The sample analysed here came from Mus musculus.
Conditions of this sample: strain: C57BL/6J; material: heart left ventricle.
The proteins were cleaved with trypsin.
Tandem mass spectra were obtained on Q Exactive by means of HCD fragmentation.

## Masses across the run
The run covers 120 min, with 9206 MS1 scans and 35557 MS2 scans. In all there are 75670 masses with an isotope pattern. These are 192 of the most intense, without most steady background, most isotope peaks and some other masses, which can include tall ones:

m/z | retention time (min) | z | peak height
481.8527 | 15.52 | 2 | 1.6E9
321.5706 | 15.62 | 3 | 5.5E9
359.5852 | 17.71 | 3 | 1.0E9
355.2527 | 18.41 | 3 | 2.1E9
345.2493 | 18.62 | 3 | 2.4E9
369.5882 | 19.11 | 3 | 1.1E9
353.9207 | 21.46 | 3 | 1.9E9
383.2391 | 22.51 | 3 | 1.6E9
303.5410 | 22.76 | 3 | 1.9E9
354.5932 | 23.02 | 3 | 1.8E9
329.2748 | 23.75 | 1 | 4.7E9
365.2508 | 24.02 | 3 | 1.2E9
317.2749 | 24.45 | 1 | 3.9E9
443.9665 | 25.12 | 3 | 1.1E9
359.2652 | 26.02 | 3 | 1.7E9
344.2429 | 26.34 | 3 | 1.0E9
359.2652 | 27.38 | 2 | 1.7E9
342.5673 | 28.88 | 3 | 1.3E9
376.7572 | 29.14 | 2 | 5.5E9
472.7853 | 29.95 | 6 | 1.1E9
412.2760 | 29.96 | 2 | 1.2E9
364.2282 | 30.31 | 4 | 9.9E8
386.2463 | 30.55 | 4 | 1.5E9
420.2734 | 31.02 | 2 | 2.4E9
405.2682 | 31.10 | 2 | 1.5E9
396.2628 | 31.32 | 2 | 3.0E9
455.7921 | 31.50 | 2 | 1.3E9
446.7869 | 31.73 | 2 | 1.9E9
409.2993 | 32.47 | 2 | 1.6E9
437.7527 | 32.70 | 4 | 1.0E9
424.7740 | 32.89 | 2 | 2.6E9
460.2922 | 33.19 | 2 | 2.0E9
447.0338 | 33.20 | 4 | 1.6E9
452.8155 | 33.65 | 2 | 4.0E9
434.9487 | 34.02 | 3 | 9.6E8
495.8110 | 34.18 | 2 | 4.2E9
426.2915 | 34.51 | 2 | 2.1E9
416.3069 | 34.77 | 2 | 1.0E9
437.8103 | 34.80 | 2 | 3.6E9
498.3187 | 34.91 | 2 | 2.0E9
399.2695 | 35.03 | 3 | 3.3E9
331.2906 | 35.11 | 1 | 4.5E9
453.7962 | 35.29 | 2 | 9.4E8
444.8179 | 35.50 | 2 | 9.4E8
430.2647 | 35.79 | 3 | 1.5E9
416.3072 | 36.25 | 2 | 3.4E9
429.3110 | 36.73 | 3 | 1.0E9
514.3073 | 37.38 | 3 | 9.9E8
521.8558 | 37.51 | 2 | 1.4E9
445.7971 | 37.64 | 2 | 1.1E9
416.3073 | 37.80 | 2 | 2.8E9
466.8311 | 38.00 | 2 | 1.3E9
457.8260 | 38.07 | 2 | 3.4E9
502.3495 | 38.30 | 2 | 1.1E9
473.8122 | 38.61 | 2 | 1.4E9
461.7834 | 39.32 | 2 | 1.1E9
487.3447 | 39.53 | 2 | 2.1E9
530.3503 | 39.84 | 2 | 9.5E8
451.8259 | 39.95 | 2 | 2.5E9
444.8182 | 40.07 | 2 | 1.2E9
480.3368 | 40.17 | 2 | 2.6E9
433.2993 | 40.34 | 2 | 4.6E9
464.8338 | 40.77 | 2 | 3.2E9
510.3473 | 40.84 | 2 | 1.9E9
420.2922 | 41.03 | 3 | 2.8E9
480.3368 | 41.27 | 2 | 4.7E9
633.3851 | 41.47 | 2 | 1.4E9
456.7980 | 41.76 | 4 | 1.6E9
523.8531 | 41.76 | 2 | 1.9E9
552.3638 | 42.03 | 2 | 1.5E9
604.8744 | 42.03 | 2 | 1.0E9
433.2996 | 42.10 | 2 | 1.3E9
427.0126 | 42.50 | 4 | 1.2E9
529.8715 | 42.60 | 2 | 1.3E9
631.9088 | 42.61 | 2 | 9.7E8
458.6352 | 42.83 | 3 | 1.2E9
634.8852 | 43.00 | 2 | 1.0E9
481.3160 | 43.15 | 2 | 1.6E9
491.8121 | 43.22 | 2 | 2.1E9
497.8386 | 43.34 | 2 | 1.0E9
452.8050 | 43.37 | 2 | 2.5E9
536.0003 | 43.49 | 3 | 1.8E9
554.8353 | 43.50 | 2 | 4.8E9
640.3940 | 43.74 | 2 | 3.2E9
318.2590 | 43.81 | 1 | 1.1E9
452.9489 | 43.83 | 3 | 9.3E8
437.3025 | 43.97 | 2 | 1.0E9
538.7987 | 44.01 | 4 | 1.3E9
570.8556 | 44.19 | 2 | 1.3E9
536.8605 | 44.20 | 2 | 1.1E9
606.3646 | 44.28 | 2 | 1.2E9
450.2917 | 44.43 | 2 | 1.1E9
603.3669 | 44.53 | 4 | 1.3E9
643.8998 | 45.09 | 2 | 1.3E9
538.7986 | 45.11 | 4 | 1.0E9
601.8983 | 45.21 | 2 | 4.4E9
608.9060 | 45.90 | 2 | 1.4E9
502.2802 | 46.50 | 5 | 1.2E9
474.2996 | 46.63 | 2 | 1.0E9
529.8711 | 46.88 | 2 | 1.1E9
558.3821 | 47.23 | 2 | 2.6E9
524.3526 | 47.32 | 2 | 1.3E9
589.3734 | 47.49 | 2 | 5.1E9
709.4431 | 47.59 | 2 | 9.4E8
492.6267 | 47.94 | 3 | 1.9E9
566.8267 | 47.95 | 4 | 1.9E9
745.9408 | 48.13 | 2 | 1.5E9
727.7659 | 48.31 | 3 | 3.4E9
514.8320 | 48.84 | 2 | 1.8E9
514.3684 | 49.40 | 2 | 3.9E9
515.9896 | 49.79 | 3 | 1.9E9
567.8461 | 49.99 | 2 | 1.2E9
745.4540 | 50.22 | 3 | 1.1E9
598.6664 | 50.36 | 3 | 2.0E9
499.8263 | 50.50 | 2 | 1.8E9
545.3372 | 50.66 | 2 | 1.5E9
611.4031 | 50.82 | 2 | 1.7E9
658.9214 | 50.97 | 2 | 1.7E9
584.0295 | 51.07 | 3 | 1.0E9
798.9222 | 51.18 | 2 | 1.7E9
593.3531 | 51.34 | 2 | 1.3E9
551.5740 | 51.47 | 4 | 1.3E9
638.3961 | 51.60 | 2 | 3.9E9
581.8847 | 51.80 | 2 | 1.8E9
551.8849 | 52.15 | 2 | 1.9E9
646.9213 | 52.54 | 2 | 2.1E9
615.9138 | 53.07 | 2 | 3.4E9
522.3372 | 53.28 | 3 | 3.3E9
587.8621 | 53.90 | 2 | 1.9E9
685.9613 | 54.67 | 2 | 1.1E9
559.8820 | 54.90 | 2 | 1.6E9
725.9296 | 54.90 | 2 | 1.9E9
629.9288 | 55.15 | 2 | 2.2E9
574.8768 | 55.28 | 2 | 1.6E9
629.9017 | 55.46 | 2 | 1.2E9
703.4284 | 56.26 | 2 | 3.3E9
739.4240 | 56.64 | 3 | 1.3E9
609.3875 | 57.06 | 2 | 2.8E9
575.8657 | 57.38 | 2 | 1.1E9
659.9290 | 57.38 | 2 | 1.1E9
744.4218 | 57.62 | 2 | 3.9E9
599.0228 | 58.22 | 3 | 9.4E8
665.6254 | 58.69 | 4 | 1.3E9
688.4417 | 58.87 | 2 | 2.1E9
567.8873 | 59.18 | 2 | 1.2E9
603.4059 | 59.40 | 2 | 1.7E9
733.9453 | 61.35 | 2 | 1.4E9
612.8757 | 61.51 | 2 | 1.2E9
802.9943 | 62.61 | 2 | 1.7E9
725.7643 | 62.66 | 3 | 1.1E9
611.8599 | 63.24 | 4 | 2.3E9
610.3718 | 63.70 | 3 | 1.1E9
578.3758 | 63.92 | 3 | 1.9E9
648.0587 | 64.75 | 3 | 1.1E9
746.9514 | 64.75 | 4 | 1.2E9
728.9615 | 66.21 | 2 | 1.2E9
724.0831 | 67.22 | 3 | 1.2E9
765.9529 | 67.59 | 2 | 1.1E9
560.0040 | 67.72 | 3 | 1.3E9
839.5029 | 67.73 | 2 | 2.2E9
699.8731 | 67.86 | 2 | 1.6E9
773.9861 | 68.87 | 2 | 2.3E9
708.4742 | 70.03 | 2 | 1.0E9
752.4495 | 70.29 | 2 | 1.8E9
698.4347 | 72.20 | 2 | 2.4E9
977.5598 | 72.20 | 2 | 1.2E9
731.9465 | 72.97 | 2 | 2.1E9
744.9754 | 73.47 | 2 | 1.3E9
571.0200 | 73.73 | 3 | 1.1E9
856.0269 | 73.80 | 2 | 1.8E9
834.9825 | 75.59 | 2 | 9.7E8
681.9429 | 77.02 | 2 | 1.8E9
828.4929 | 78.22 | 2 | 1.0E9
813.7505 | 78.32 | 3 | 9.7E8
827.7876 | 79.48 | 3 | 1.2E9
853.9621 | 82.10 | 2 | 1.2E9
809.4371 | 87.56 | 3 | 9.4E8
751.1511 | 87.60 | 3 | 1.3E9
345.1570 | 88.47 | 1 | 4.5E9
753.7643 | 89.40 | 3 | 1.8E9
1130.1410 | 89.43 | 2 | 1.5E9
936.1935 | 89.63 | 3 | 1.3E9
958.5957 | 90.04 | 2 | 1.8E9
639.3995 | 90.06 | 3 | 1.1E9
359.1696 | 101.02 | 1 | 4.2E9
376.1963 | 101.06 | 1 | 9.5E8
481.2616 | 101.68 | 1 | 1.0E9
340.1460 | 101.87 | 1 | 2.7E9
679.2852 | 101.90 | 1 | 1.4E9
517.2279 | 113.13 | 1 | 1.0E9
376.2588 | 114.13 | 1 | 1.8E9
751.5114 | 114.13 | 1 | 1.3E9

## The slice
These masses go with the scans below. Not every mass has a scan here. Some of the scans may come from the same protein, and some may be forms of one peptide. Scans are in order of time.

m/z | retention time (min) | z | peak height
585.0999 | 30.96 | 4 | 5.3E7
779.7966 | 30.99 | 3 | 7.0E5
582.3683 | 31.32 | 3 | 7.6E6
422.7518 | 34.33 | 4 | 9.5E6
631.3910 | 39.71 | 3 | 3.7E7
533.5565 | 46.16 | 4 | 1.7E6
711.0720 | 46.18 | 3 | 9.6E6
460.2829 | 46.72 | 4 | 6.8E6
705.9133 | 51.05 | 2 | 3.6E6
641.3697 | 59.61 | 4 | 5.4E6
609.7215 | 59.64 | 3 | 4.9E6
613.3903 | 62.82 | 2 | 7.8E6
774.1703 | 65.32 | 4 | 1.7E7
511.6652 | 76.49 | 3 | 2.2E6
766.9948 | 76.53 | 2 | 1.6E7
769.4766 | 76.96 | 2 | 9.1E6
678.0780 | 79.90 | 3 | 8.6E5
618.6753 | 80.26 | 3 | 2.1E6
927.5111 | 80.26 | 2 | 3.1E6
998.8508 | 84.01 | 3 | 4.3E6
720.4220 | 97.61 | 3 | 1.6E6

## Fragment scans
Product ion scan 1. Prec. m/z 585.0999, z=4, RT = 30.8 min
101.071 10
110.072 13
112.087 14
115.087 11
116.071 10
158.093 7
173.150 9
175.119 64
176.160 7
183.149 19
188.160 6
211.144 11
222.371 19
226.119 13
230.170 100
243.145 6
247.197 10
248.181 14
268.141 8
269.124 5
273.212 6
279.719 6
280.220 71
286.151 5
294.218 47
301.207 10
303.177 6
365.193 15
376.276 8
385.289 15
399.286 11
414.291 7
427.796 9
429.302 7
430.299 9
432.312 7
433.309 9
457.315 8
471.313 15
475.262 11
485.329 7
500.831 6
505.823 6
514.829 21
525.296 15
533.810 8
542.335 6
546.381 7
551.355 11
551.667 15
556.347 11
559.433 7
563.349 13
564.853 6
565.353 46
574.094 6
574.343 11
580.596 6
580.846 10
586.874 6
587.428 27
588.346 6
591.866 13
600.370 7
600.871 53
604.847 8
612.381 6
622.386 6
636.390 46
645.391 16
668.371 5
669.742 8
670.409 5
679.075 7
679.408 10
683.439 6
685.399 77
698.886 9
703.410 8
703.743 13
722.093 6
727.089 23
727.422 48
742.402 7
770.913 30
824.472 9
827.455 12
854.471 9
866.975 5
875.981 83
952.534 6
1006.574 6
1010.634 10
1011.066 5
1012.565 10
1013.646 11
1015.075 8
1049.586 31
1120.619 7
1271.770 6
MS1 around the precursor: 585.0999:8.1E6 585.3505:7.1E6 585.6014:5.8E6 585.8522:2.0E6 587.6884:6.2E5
Fragment assignments: imm. Q at 101.071, imm. R-17 at 112.087, y1-17 at 158.093, y1 at 175.119, internal PL-28 at 183.149, internal PL at 211.144, internal PQ at 226.119, tag ion at 230.170, y2-17 at 286.151, b1^2+ at 294.218, y2 at 303.177, b3^2+ at 399.286, b4^2+ at 427.796, b5^2+ at 471.313, y4 at 475.262, b6-18^2+ at 505.823, b6^2+ at 514.829, y9-17^2+ at 525.296, y9^2+ at 533.810, b12^3+ at 551.667, b7-18^2+ at 556.347, a1 at 559.433, b7^2+ at 565.353, p-18^4+ at 580.596, p-17^4+ at 580.846, b1 at 587.428, y5 at 588.346, b8-18^2+ at 591.866, b8^2+ at 600.871, y11^2+ at 604.847, b9^2+ at 636.390, b15^3+ at 645.391, y6-17 at 668.371, b16^3+ at 679.075, b16^3+ iso1 at 679.408, y6 at 685.399, y13^2+ at 698.886, y14^2+ at 742.402, y15^2+ at 770.913, y7-17 at 824.472, y16^2+ at 827.455, y17-18^2+ at 866.975, y17^2+ at 875.981, y8-17 at 952.534, b6-18 at 1010.634, y9-17 at 1049.586, y10-17 at 1120.619, b9 at 1271.770
Proposed peptide: (tmt)-K(tmt)PLGSSTAAPQRPIATQR, 0.99
Protein: Microtubule-associated protein RP/EB family member 1 (Mapre1, Q61166)

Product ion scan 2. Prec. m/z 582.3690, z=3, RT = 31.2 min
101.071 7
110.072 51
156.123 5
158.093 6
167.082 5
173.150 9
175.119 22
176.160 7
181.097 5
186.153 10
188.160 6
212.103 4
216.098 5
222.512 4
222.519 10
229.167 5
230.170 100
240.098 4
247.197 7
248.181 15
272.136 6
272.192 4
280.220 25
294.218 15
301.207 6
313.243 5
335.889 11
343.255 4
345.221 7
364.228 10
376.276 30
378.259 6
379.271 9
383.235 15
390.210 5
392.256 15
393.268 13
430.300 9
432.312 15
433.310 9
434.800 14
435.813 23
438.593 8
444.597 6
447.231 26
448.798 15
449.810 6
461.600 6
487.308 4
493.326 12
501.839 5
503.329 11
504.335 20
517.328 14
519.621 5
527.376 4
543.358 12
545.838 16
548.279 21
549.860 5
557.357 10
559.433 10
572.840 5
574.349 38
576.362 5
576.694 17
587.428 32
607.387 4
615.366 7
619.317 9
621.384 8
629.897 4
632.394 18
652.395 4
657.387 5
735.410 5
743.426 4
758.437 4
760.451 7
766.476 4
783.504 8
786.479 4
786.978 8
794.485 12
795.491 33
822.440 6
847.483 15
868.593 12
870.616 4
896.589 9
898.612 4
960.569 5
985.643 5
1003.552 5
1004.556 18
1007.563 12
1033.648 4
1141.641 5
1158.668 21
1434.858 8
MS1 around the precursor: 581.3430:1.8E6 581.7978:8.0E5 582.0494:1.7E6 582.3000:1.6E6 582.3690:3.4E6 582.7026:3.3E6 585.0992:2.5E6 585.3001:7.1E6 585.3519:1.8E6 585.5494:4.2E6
Fragment assignments: imm. Q at 101.071, tag ion at 230.170, b1^2+ at 294.218, y1 at 376.276, b3^2+ at 393.268, b4^2+ at 449.810, y2-17 at 487.308, b5^2+ at 493.326, y2 at 504.335, b6^2+ at 557.357, a1 at 559.433, p-18^3+ at 576.362, p-17^3+ at 576.694, b1 at 587.428, y3-17 at 615.366, b7^2+ at 621.384, y3 at 632.394, y4-17 at 743.426, y4 at 760.451, y5 at 847.483, a4 at 870.616, b4 at 898.612, y6 at 960.569, b5 at 985.643, y8-17 at 1141.641, y8 at 1158.668
Proposed peptide: (tmt)-K(tmt)PTLSQQQK(tmt), 0.99
Protein: Inter alpha-trypsin inhibitor, heavy chain 4 (Itih4, A6X935)

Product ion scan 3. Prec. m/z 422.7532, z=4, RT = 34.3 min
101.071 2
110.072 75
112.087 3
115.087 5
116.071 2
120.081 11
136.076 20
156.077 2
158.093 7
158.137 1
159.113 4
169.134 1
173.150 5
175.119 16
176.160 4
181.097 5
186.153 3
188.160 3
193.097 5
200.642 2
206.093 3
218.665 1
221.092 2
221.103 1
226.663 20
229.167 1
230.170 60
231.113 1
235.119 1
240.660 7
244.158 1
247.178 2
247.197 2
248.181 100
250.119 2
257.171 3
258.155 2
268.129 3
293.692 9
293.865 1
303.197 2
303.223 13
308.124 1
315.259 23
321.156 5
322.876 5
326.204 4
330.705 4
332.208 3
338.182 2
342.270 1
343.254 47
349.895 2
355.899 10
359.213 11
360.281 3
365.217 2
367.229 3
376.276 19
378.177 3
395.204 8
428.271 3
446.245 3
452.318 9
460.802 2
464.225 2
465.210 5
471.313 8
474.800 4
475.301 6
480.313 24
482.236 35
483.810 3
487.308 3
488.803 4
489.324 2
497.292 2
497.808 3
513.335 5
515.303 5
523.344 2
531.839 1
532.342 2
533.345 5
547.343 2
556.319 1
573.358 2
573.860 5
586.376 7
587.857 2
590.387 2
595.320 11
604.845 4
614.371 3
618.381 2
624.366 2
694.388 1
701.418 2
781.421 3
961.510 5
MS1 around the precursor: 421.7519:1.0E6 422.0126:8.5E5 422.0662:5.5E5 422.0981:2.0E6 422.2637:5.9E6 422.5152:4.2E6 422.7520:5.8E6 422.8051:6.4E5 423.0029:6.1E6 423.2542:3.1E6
Fragment assignments: nothing assigned
Proposed peptide: unknown

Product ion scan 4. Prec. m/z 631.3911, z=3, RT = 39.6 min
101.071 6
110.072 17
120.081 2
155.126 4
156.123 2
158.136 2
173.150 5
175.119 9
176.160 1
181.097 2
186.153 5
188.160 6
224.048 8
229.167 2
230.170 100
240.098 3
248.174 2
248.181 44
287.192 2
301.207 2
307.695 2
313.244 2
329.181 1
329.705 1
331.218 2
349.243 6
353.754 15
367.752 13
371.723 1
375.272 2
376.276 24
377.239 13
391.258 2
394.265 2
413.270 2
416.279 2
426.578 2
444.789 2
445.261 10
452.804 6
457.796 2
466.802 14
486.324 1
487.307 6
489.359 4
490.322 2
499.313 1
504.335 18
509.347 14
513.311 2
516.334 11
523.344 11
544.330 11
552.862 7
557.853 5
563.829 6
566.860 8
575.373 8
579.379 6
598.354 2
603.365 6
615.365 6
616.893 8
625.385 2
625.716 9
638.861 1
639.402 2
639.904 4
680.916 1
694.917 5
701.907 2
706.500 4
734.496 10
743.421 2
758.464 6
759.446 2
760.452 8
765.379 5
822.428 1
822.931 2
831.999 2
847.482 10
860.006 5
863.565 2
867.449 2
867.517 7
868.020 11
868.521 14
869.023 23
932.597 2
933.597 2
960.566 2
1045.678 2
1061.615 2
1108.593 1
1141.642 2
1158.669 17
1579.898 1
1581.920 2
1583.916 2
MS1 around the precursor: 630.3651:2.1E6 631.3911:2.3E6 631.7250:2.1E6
Compared with scan 2, this peptide measures about 147.07 Da heavier. Shared peaks include that scan's y1, y2, y4, y5, y6 and y8. Moved by the same mass, divided by the ion's charge: that scan's b1 to 734.496 (b2 here), b1^2+ to 367.752 (b2^2+ here), b3^2+ to 466.802 (b4^2+ here), b4 to 1045.678 (b5 here), b4^2+ to 523.344 (b5^2+ here).
Fragment assignments: imm. Q at 101.071, imm. F at 120.081, tag ion at 230.170, internal LSQ at 329.181, a1 at 349.243, b2^2+ at 367.752, y1 at 376.276, b1 at 377.239, b3^2+ at 416.279, b4-18^2+ at 457.796, b4^2+ at 466.802, y2-18 at 486.324, y2-17 at 487.307, y2 at 504.335, b5^2+ at 523.344, b6-18^2+ at 557.853, b6^2+ at 566.860, y3-17 at 615.365, p-18^3+ at 625.385, p-17^3+ at 625.716, b8^2+ at 694.917, a2 at 706.500, b2 at 734.496, y4-17 at 743.421, y9^2+ at 758.464, y4 at 760.452, y5 at 847.482, b4 at 932.597, y6 at 960.566, b5 at 1045.678, y7 at 1061.615, y8-17 at 1141.642, y8 at 1158.669
Proposed peptide: (tmt)-FK(tmt)PTLSQQQK(tmt), 0.99
Protein: Inter alpha-trypsin inhibitor, heavy chain 4 (Itih4, A6X935)

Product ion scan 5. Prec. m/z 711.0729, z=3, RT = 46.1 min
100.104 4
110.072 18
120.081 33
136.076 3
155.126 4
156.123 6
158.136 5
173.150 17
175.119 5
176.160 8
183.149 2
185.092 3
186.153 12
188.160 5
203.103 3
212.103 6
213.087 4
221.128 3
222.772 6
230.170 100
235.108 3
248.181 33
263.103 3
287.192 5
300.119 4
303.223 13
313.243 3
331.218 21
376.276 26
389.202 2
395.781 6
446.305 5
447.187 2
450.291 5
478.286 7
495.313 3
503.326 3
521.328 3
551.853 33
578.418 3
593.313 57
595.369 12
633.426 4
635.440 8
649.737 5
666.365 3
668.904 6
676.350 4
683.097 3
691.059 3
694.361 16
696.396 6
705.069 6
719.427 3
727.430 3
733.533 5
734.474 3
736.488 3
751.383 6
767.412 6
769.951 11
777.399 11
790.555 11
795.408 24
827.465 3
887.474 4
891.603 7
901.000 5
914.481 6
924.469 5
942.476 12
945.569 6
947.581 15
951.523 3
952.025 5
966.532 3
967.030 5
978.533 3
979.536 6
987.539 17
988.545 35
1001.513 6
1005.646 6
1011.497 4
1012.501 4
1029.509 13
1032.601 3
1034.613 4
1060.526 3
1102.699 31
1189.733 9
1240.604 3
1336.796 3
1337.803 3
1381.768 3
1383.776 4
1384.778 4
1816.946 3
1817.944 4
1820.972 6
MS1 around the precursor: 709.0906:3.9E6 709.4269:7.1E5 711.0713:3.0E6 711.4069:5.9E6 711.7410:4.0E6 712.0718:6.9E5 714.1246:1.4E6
Fragment assignments: imm. F at 120.081, internal SP at 185.092, internal TT at 203.103, internal PN at 212.103, tag ion at 230.170, internal FS at 235.108, internal FD at 263.103, a1 at 303.223, b1 at 331.218, y1 at 376.276, y3^2+ at 395.781, y4^2+ at 446.305, a2 at 450.291, b2 at 478.286, y5^2+ at 503.326, y6^2+ at 551.853, b3 at 593.313, y7^2+ at 595.369, a4 at 666.365, y8^2+ at 668.904, b4-18 at 676.350, b4 at 694.361, p-18^3+ at 705.069, y9^2+ at 719.427, internal PNTGK(tmt) at 727.430, y2 at 733.533, a5 at 767.412, y10^2+ at 769.951, b5-18 at 777.399, y3 at 790.555, b5 at 795.408, y11^2+ at 827.465, y4 at 891.603, y12^2+ at 901.000, a6 at 914.481, b6-18 at 924.469, b6 at 942.476, a7 at 1001.513, y5 at 1005.646, b7-18 at 1011.497, b7-18 iso1 at 1012.501, b7 at 1029.509, y6 at 1102.699, y7 at 1189.733, b9 at 1240.604, y8 at 1336.796, y8 iso1 at 1337.803
Proposed peptide: (tmt)-TFDTTFSPNTGK(tmt)K(tmt), 0.99
Protein: Non-selective voltage-gated ion channel VDAC2 (Vdac2, Q60930)

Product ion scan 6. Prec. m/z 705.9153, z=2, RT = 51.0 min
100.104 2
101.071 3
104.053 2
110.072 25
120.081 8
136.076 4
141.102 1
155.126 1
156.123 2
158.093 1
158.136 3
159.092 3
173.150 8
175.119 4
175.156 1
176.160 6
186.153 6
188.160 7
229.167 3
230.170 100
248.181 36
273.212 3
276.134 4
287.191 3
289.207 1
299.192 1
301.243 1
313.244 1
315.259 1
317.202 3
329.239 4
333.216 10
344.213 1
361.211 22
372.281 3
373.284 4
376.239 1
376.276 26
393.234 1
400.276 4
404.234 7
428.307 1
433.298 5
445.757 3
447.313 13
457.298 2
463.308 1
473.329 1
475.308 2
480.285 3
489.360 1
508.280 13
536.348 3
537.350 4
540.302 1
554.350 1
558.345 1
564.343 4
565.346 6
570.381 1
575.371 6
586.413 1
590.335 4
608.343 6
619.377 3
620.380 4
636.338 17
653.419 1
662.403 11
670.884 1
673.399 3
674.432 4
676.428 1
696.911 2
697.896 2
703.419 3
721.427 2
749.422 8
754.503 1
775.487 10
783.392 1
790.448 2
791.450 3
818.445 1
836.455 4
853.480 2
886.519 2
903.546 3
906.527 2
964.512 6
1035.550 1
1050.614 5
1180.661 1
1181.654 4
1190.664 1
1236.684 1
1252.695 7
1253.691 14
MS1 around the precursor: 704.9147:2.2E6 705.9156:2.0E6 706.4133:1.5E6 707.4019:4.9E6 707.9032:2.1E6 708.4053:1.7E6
Fragment assignments: imm. Q at 101.071, imm. M at 104.053, imm. F at 120.081, tag ion at 230.170, a1 at 333.216, b1 at 361.211, y1 at 376.276, y2 at 447.313, a2 at 480.285, b2 at 508.280, y3-17 at 558.345, y3 at 575.371, a3 at 608.343, b3 at 636.338, y4 at 662.403, p-18^2+ at 696.911, a4 at 721.427, b4 at 749.422, y5 at 775.487, b5-18 at 818.445, b5 at 836.455, y6-17 at 886.519, y6 at 903.546, b6 at 964.512, b7 at 1035.550, y7 at 1050.614
Proposed peptide: (tmt)-MFQLSQAK(tmt), 0.99
Protein: Alpha-mannosidase 2C1 (Man2c1, Q91W89)

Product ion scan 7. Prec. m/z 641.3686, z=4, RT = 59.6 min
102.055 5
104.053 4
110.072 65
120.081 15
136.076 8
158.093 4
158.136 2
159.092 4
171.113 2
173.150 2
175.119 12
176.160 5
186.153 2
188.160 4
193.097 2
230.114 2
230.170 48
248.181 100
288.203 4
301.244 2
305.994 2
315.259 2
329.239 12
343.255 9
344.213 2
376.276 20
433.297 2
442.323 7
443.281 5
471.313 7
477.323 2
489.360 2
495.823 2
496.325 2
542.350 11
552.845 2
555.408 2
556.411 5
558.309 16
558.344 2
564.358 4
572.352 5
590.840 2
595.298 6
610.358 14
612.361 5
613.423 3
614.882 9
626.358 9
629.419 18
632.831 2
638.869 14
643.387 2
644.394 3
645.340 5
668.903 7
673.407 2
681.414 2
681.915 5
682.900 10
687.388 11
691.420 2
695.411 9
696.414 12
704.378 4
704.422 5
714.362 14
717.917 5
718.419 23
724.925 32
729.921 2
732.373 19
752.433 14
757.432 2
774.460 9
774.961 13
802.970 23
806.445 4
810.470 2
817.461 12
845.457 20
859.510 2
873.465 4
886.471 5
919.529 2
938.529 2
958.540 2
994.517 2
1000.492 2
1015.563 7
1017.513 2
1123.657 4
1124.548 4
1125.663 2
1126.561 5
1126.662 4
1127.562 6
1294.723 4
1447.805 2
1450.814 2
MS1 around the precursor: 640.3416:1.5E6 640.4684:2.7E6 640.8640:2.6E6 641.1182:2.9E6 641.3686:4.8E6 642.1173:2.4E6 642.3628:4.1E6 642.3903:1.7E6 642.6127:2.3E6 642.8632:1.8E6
Fragment assignments: imm. Y at 136.076, tag ion at 230.170, a1 at 301.244, b1 at 329.239, y1 at 376.276, b2 at 443.281, b3 at 558.309, y8^2+ at 564.358, y9^2+ at 614.882, y4 at 629.419, b4 at 645.340, y10^2+ at 696.414, a5 at 704.378, b5-18 at 714.362, y11^2+ at 724.925, b5 at 732.373, y12^2+ at 774.460, y12^2+ iso1 at 774.961, y13^2+ at 802.970, a6 at 817.461, b6 at 845.457, y14^2+ at 859.510, b7 at 958.540, b8 at 1015.563
Proposed peptide: (tmt)-VNN(deam)SSLIGVGYTQTLRPGVK(tmt), 0.95
Protein: Non-selective voltage-gated ion channel VDAC2 (Vdac2, Q60930)

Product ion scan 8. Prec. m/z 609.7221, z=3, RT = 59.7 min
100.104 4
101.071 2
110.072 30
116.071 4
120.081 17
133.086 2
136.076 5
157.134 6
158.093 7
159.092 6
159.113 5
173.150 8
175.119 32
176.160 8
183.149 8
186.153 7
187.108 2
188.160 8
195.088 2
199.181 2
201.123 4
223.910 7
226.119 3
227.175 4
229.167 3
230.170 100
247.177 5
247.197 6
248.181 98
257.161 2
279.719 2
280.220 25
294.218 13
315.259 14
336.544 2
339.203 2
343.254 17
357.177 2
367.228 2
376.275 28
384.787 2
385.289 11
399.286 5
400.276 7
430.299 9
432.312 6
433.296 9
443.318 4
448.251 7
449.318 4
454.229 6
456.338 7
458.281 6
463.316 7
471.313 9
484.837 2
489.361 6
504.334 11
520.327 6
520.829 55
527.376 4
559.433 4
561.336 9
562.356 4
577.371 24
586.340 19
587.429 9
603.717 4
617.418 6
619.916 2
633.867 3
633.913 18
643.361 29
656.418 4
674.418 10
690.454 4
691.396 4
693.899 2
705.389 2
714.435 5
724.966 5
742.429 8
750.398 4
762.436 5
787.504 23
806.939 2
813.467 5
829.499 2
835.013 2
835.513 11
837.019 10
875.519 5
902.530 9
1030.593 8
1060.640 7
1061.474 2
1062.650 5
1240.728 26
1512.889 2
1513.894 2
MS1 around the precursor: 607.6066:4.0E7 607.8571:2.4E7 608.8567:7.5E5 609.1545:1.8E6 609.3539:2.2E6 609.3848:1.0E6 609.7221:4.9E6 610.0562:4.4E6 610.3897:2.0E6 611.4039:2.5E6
Fragment assignments: imm. Q at 101.071, y1-17 at 158.093, y1 at 175.119, tag ion at 230.170, y2-17 at 257.161, b1^2+ at 294.218, internal PIQ at 339.203, internal IQD at 357.177, b3^2+ at 399.286, y4 at 448.251, internal PIQD at 454.229, b4^2+ at 463.316, b5^2+ at 520.829, a1 at 559.433, y5 at 561.336, b6^2+ at 577.371, b1 at 587.429, p-18^3+ at 603.717, b7^2+ at 633.913, y6 at 674.418, b8^2+ at 690.454, b9-18^2+ at 724.966, y7 at 787.504, y8 at 902.530, y9 at 1030.593, y11 at 1240.728
Proposed peptide: (tmt)-K(tmt)PIQDLLLSSVR, 0.99
Protein: Phosducin-like protein 3 (Pdcl3, Q8BVF2)

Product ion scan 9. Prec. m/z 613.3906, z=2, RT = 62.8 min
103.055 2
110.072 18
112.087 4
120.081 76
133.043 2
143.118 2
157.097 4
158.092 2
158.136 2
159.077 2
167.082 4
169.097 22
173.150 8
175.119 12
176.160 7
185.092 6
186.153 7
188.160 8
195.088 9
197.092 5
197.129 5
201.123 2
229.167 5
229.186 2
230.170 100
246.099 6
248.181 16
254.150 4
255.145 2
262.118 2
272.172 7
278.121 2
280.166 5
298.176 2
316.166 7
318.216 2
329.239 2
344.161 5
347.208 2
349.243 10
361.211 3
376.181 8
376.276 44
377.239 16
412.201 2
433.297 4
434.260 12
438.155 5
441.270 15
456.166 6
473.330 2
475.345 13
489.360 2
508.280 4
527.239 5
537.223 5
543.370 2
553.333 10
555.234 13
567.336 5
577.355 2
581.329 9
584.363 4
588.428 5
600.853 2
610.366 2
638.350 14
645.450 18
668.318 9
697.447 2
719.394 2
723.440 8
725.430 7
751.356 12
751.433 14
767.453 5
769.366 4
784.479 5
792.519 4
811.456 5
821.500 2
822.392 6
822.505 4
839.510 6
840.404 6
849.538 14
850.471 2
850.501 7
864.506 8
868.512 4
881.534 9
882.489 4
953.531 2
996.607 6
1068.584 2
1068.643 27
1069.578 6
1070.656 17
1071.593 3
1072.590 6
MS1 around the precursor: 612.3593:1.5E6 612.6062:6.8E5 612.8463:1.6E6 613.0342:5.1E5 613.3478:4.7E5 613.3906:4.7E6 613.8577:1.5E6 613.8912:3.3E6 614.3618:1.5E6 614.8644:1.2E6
Fragment assignments: imm. F at 120.081, tag ion at 230.170, internal GFG at 262.118, a1 at 349.243, y1 at 376.276, b1 at 377.239, b2 at 434.260, y2 at 475.345, a3 at 553.333, b3 at 581.329, y3 at 588.428, b4 at 638.350, y4 at 645.450, a5 at 723.440, b5 at 751.433, y5 at 792.519, a6 at 822.505, y6 at 849.538, b6 at 850.501
Proposed peptide: (tmt)-FGFGLVK(tmt), 0.99
Protein: Non-selective voltage-gated ion channel VDAC2 (Vdac2, Q60930)

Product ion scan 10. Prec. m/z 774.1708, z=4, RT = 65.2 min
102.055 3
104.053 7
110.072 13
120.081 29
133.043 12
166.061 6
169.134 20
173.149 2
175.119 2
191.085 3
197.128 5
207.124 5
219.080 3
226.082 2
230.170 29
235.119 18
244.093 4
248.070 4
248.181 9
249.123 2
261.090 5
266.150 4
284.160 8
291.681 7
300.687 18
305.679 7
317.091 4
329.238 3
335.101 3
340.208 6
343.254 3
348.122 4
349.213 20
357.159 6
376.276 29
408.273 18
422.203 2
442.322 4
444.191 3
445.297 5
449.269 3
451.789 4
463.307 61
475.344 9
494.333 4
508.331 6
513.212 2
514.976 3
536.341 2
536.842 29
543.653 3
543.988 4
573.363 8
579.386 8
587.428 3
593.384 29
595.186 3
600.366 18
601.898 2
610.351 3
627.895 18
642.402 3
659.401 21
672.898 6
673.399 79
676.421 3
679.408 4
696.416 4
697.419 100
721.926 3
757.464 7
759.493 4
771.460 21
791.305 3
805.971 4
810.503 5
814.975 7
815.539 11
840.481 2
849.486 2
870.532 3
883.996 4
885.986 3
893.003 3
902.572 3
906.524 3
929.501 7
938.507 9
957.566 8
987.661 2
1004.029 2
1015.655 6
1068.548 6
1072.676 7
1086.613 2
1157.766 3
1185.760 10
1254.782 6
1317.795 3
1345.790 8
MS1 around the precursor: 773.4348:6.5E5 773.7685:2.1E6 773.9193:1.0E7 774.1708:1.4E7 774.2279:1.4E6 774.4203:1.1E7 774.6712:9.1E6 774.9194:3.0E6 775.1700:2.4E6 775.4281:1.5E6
Fragment assignments: imm. E at 102.055, imm. M at 104.053, imm. H at 110.072, imm. F at 120.081, imm. C(cam) at 133.043, internal PV-28 at 169.134, internal SM-28 at 191.085, internal PV at 197.128, internal PH-28 at 207.124, internal SM at 219.080, tag ion at 230.170, internal PH at 235.119, internal SC(cam) at 248.070, internal ME at 261.090, internal PVS-18 at 266.150, internal PVS at 284.160, y3-18^2+ at 291.681, y3^2+ at 300.687, internal SC(cam)S-18 at 317.091, internal SC(cam)S at 335.101, y4-18^2+ at 340.208, internal SME at 348.122, y4^2+ at 349.213, internal C(cam)PV at 357.159, y1 at 376.276, b3^2+ at 408.273, internal C(cam)PVS at 444.191, y2-18 at 445.297, b4^2+ at 451.789, y2 at 463.307, b5^2+ at 508.331, b6^2+ at 536.842, b1 at 587.428, b7^2+ at 593.384, y3 at 600.366, b8^2+ at 673.399, y4-18 at 679.408, y4 at 697.419, b9^2+ at 721.926, b10^2+ at 771.460, b11-18^2+ at 805.971, y5 at 810.503, b11^2+ at 814.975, b3 at 815.539, b12-18^2+ at 885.986, b4 at 902.572, b13-18^2+ at 929.501, b13^2+ at 938.507, y6 at 957.566, a5 at 987.661, b14^2+ at 1004.029, b5 at 1015.655, b15^2+ at 1068.548, b6 at 1072.676, y7 at 1086.613, a7 at 1157.766, b7 at 1185.760, a8 at 1317.795, b8 at 1345.790
Proposed peptide: (tmt)-K(tmt)LDSLGLC(cam)PVSC(cam)SMEFIPHSK(tmt) picked at isotope +1, 0.99
Protein: Translational activator of cytochrome c oxidase 1 (Taco1, Q8K0Z7)

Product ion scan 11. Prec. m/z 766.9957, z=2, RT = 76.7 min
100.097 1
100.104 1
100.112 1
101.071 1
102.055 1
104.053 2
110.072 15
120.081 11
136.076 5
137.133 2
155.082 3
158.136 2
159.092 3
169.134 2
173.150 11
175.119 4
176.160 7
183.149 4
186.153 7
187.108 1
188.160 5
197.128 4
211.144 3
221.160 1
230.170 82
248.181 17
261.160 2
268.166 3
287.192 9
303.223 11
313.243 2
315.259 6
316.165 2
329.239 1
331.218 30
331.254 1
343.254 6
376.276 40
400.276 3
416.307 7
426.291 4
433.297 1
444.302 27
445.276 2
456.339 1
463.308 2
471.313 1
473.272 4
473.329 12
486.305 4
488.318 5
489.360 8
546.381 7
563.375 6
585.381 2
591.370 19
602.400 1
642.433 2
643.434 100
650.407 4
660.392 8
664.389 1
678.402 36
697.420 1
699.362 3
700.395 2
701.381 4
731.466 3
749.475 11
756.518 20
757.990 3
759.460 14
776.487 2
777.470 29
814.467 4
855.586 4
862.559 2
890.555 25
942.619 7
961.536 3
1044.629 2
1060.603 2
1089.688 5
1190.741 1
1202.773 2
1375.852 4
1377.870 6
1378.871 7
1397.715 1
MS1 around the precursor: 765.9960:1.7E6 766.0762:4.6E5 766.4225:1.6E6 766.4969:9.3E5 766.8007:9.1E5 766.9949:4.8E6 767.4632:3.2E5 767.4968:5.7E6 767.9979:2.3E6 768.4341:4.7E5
Fragment assignments: imm. F at 120.081, internal PG at 155.082, internal LP-28 at 183.149, internal SV at 187.108, internal LP at 211.144, tag ion at 230.170, internal LF at 261.160, internal LPG at 268.166, a1 at 303.223, b1 at 331.218, y1 at 376.276, a2 at 416.307, b2-18 at 426.291, b2 at 444.302, y2 at 489.360, y3 at 546.381, a3 at 563.375, b3 at 591.370, y4 at 643.434, a4 at 650.407, b4-18 at 660.392, b4 at 678.402, a5 at 749.475, y5 at 756.518, p-18^2+ at 757.990, b5-18 at 759.460, b5 at 777.470, y6 at 855.586, a6 at 862.559, b6 at 890.555, y7 at 942.619, b8 at 1044.629, y8 at 1089.688, y9 at 1202.773
Proposed peptide: (tmt)-TLFSVLPGLK(tmt), 0.99
Protein: Inter alpha-trypsin inhibitor, heavy chain 4 (Itih4, A6X935)

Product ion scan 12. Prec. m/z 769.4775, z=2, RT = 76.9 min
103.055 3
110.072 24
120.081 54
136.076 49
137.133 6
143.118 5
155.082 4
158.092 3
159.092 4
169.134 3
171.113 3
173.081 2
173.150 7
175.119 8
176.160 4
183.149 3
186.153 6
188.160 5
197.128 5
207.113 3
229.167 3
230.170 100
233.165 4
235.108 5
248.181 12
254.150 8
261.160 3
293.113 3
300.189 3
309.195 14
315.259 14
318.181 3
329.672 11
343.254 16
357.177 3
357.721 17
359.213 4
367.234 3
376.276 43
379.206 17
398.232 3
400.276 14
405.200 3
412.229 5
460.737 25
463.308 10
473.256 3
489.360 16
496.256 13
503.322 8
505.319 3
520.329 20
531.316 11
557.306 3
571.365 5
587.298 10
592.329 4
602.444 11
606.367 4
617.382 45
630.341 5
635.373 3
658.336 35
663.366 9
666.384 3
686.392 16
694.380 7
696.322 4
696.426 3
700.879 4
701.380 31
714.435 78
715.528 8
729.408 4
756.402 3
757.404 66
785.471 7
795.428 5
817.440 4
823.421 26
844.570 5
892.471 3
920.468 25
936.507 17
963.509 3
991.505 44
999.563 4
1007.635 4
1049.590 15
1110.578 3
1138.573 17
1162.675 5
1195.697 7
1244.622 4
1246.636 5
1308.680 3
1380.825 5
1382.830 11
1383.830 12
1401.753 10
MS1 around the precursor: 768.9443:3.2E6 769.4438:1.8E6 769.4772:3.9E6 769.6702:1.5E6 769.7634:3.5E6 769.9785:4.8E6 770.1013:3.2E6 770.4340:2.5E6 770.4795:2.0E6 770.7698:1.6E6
Fragment assignments: imm. Y at 136.076, tag ion at 230.170, a1 at 315.259, b1 at 343.254, y1 at 376.276, b2 at 400.276, y2 at 489.360, a3 at 503.322, b3 at 531.316, y3 at 602.444, a4 at 666.384, b4 at 694.380, y4 at 715.528, a5 at 795.428, b5 at 823.421, y5 at 844.570, b6 at 936.507, y6 at 1007.635, b7 at 1049.590, b8 at 1162.675, y8 at 1195.697
Proposed peptide: (tmt)-LGMYELLLK(tmt), 0.99
Protein: Inter alpha-trypsin inhibitor, heavy chain 4 (Itih4, A6X935)
Probable co-eluting peptide: (tmt)-ENNAVYAFLGLTAPPGSK(tmt) (3+), giving y2 at 463.308, b2 at 473.256, y3 at 520.329, b3 at 587.298, y4 at 617.382, b4 at 658.336, y5 at 714.435, b5 at 757.404, y6 at 785.471, b6 at 920.468, b7 at 991.505, b8 at 1138.573, b10 at 1308.680

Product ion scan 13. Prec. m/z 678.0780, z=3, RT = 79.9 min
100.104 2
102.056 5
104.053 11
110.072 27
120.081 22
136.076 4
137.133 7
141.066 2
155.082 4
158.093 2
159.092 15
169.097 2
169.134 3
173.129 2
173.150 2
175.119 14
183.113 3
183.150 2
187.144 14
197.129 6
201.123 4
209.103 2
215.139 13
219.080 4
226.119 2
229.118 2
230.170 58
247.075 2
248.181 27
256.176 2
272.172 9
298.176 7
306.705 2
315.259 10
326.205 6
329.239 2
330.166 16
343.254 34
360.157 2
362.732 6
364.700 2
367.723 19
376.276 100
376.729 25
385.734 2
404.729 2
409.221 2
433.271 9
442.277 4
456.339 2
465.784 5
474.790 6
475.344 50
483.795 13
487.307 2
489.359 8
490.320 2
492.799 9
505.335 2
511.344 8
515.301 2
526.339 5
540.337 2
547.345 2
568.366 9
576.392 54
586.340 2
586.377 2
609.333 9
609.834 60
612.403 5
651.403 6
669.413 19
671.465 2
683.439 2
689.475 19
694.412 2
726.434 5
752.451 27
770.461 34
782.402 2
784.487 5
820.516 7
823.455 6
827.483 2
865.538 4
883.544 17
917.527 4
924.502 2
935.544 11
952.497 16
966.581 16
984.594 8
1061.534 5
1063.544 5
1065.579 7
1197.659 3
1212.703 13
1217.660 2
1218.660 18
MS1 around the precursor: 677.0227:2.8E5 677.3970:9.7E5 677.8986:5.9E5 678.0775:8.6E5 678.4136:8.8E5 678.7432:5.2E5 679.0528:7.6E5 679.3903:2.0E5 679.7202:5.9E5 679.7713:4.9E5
Fragment assignments: imm. M at 104.053, internal PA at 169.097, internal TV-28 at 173.129, internal TV-18 at 183.113, internal TL-28 at 187.144, internal TL-18 at 197.129, internal TV at 201.123, internal TL at 215.139, internal DM-28 at 219.080, internal PAG at 226.119, internal LD at 229.118, tag ion at 230.170, internal DM at 247.075, a1 at 315.259, internal TLD at 330.166, b1 at 343.254, internal LDM at 360.157, y1 at 376.276, y2 at 475.344, b3 at 511.344, b4 at 568.366, y3 at 576.392, b5-18 at 651.403, b5 at 669.413, y4-18 at 671.465, y4 at 689.475, b6-18 at 752.451, b6 at 770.461, y5 at 820.516, b7-18 at 865.538, b7 at 883.544, y6-18 at 917.527, y6 at 935.544, b8-18 at 966.581, b8 at 984.594, b10 at 1212.703
Proposed peptide: (tmt)-IPAGTTLTLDMLTVK(tmt), 0.99
Protein: N-acetylneuraminate-9-phosphate synthase (Nans, Q99J77)

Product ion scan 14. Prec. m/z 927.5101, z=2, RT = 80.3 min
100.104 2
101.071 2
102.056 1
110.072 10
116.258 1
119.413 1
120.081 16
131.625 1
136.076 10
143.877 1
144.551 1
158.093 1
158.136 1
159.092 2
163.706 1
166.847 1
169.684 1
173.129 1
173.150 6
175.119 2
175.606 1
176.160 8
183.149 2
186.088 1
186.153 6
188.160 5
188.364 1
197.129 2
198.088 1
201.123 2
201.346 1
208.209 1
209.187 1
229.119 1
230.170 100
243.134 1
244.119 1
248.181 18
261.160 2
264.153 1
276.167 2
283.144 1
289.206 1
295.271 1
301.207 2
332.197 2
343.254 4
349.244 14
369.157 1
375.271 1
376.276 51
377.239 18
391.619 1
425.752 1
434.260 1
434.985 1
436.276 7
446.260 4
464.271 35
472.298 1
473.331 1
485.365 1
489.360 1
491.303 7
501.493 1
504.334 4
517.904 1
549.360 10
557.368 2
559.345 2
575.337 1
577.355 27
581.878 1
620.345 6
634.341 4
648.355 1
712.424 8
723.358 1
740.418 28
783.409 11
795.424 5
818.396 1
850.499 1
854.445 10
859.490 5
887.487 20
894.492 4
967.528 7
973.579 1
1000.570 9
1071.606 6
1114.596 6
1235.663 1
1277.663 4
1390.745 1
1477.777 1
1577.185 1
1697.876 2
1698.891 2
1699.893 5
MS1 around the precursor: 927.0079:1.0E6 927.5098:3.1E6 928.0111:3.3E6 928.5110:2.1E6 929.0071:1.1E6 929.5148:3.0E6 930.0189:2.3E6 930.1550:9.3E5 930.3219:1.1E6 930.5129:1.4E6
Fragment assignments: imm. E at 102.056, imm. F at 120.081, imm. Y at 136.076, internal SL-28 at 173.129, internal SL at 201.123, tag ion at 230.170, internal FL at 261.160, internal FLA at 332.197, a1 at 349.244, y1 at 376.276, b1 at 377.239, a2 at 436.276, b2-18 at 446.260, b2 at 464.271, y2 at 491.303, a3 at 549.360, b3-18 at 559.345, b3 at 577.355, y3 at 620.345, a4 at 712.424, b4 at 740.418, y4 at 783.409, y5 at 854.445, a5 at 859.490, b5 at 887.487, y6 at 967.528, b6 at 1000.570, b7 at 1071.606, y7 at 1114.596, y8 at 1277.663, y9 at 1390.745, y10 at 1477.777
Proposed peptide: (tmt)-FSLYFLAYEDK(tmt), 0.99
Protein: Lactoylglutathione lyase (Glo1, Q9CPU0)

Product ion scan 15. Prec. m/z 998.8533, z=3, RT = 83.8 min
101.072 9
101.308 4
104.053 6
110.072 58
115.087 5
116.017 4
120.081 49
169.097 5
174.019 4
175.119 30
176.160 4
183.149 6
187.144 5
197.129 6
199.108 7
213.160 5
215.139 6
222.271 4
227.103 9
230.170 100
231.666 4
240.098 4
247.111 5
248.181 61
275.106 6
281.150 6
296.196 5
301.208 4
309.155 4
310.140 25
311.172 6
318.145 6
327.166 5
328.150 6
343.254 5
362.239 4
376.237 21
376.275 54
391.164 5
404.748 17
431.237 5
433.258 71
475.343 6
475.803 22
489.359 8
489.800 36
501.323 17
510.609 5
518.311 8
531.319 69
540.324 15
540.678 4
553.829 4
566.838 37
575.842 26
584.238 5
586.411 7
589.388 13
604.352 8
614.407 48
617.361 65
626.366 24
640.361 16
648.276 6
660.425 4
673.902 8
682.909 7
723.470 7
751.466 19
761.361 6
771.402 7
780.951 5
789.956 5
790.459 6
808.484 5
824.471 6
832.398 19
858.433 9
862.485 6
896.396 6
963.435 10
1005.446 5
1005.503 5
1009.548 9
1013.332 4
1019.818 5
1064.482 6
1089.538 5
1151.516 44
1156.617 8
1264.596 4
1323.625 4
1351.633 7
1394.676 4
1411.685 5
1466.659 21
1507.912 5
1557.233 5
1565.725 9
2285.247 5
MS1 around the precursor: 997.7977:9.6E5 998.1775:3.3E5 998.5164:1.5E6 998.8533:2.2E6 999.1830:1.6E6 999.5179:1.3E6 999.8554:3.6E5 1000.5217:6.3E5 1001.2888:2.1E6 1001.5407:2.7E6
Fragment assignments: imm. M at 104.053, imm. H at 110.072, y1 at 175.119, internal TL-28 at 187.144, internal TL-18 at 197.129, internal LV at 213.160, internal TL at 215.139, tag ion at 230.170, b1 at 343.254, b5^2+ at 376.237, internal STMA at 391.164, b6^2+ at 404.748, b7^2+ at 433.258, b8^2+ at 489.800, b3 at 501.323, b9-18^2+ at 531.319, b9^2+ at 540.324, b10-18^2+ at 566.838, b10^2+ at 575.842, a4 at 586.411, b4 at 614.407, b11-18^2+ at 617.361, b11^2+ at 626.366, y5-64 at 648.276, b12-18^2+ at 673.902, b12^2+ at 682.909, a5 at 723.470, b5 at 751.466, y6-64 at 761.361, b14-18^2+ at 780.951, b14^2+ at 789.956, b14^2+ iso1 at 790.459, b6 at 808.484, b15-18^2+ at 824.471, y7-64 at 832.398, y7 at 896.396, y8-64 at 963.435, y9-64 at 1064.482, y10-64 at 1151.516, y11-64 at 1264.596, y12-64 at 1351.633, y13-64 at 1466.659, y14-64 at 1565.725
Proposed peptide: (tmt)-LGTLHGGLTATLVDSISTMALM(ox)C(cam)TER picked at isotope +1, 0.95 / (tmt)-LGTLHGGLTATLVDSISTM(ox)ALMC(cam)TER picked at isotope +1, 0.05
Protein: Acyl-coenzyme A thioesterase 13 (Acot13, Q9CQR4)

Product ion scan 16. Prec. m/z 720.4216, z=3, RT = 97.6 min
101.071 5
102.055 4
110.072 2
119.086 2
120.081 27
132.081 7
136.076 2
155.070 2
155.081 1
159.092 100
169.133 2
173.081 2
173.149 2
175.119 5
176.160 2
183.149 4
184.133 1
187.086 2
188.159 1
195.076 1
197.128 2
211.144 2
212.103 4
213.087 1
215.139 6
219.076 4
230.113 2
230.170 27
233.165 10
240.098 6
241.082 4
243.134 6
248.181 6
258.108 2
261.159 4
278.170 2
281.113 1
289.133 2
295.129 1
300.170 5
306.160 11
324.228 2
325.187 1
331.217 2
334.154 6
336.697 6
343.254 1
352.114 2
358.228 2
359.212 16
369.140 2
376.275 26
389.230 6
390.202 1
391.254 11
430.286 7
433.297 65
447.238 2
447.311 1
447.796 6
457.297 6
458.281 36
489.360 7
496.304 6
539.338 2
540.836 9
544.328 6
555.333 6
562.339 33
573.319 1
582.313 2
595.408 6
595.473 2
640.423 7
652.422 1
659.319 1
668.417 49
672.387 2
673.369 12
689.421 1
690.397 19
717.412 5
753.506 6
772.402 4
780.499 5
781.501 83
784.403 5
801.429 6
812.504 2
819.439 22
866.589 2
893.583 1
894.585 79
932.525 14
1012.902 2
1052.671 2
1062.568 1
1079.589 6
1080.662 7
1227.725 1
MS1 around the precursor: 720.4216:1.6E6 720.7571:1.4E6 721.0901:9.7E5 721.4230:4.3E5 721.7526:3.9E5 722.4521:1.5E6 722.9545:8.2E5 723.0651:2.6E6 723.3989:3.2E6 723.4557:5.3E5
Fragment assignments: imm. Q at 101.071, imm. E at 102.055, imm. F at 120.081, imm. W at 159.092, internal VP-28 at 169.133, internal PI-28 at 183.149, internal VP at 197.128, internal PI at 211.144, internal LE-28 at 215.139, internal EQ-28 at 230.113, tag ion at 230.170, internal FL-28 at 233.165, internal EQ-18 at 240.098, internal LE at 243.134, internal EQ at 258.108, internal FL at 261.159, internal IW at 300.170, internal WF-28 at 306.160, internal PIL at 324.228, a1 at 331.217, internal WF at 334.154, y4-18^2+ at 336.697, b1 at 359.212, y1 at 376.275, internal FLE at 390.202, a2 at 430.286, y2 at 433.297, internal IWF at 447.238, b2 at 458.281, y3-18 at 544.328, b3 at 555.333, y3 at 562.339, a4 at 640.423, b4 at 668.417, y4-18 at 672.387, y4-17 at 673.369, y4 at 690.397, a5 at 753.506, b5 at 781.501, y5-18 at 801.429, y5 at 819.439, a6 at 866.589, b6 at 894.585, y6 at 932.525, a7 at 1052.671, y7-17 at 1062.568, y7 at 1079.589, b7 at 1080.662, b8 at 1227.725
Proposed peptide: (tmt)-EVPILIWFLEQEGK(tmt), 0.99
Protein: Endothelial cell-selective adhesion molecule (Esam, Q925F2)

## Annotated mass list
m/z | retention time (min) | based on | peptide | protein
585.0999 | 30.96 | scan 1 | (tmt)-K(tmt)PLGSSTAAPQRPIATQR | Mapre1
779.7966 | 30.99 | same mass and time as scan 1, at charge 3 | (tmt)-K(tmt)PLGSSTAAPQRPIATQR | Mapre1
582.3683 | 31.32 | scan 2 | (tmt)-K(tmt)PTLSQQQK(tmt) | Itih4
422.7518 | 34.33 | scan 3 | unknown | -
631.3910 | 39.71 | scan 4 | (tmt)-FK(tmt)PTLSQQQK(tmt) | Itih4
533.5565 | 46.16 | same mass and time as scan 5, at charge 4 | (tmt)-TFDTTFSPNTGK(tmt)K(tmt) | Vdac2
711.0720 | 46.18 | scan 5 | (tmt)-TFDTTFSPNTGK(tmt)K(tmt) | Vdac2
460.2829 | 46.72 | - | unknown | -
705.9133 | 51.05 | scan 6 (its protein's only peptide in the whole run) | (tmt)-MFQLSQAK(tmt) | Man2c1 (rests on one peptide)
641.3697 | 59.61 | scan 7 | (tmt)-VNN(deam)SSLIGVGYTQTLRPGVK(tmt) | Vdac2
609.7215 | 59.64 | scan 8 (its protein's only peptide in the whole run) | (tmt)-K(tmt)PIQDLLLSSVR | Pdcl3 (rests on one peptide)
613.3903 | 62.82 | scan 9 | (tmt)-FGFGLVK(tmt) | Vdac2
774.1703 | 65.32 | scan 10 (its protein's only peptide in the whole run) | (tmt)-K(tmt)LDSLGLC(cam)PVSC(cam)SMEFIPHSK(tmt) picked at isotope +1 | Taco1 (rests on one peptide)
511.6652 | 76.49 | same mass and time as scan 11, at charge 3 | (tmt)-TLFSVLPGLK(tmt) | Itih4
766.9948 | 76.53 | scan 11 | (tmt)-TLFSVLPGLK(tmt) | Itih4
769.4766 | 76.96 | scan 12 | (tmt)-LGMYELLLK(tmt) | Itih4
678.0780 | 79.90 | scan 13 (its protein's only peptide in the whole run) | (tmt)-IPAGTTLTLDMLTVK(tmt) | Nans (rests on one peptide)
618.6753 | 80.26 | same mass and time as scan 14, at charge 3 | (tmt)-FSLYFLAYEDK(tmt) | Glo1
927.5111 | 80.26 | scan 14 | (tmt)-FSLYFLAYEDK(tmt) | Glo1
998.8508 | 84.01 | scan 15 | (tmt)-LGTLHGGLTATLVDSISTMALM(ox)C(cam)TER picked at isotope +1 (site uncertain) | Acot13
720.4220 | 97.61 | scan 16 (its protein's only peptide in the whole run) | (tmt)-EVPILIWFLEQEGK(tmt) | Esam (rests on one peptide)

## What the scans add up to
- Scans 2, 4, 11 and 12: 4 peptides of Inter alpha-trypsin inhibitor, heavy chain 4 (Itih4, A6X935). These scans cover residues 154-162, 215-224 and 829-838 of its 942 residues.
- Scans 5, 7 and 9: 3 peptides of Non-selective voltage-gated ion channel VDAC2 (Vdac2, Q60930). These scans cover residues 34-40, 110-122 and 249-268 of its 295 residues.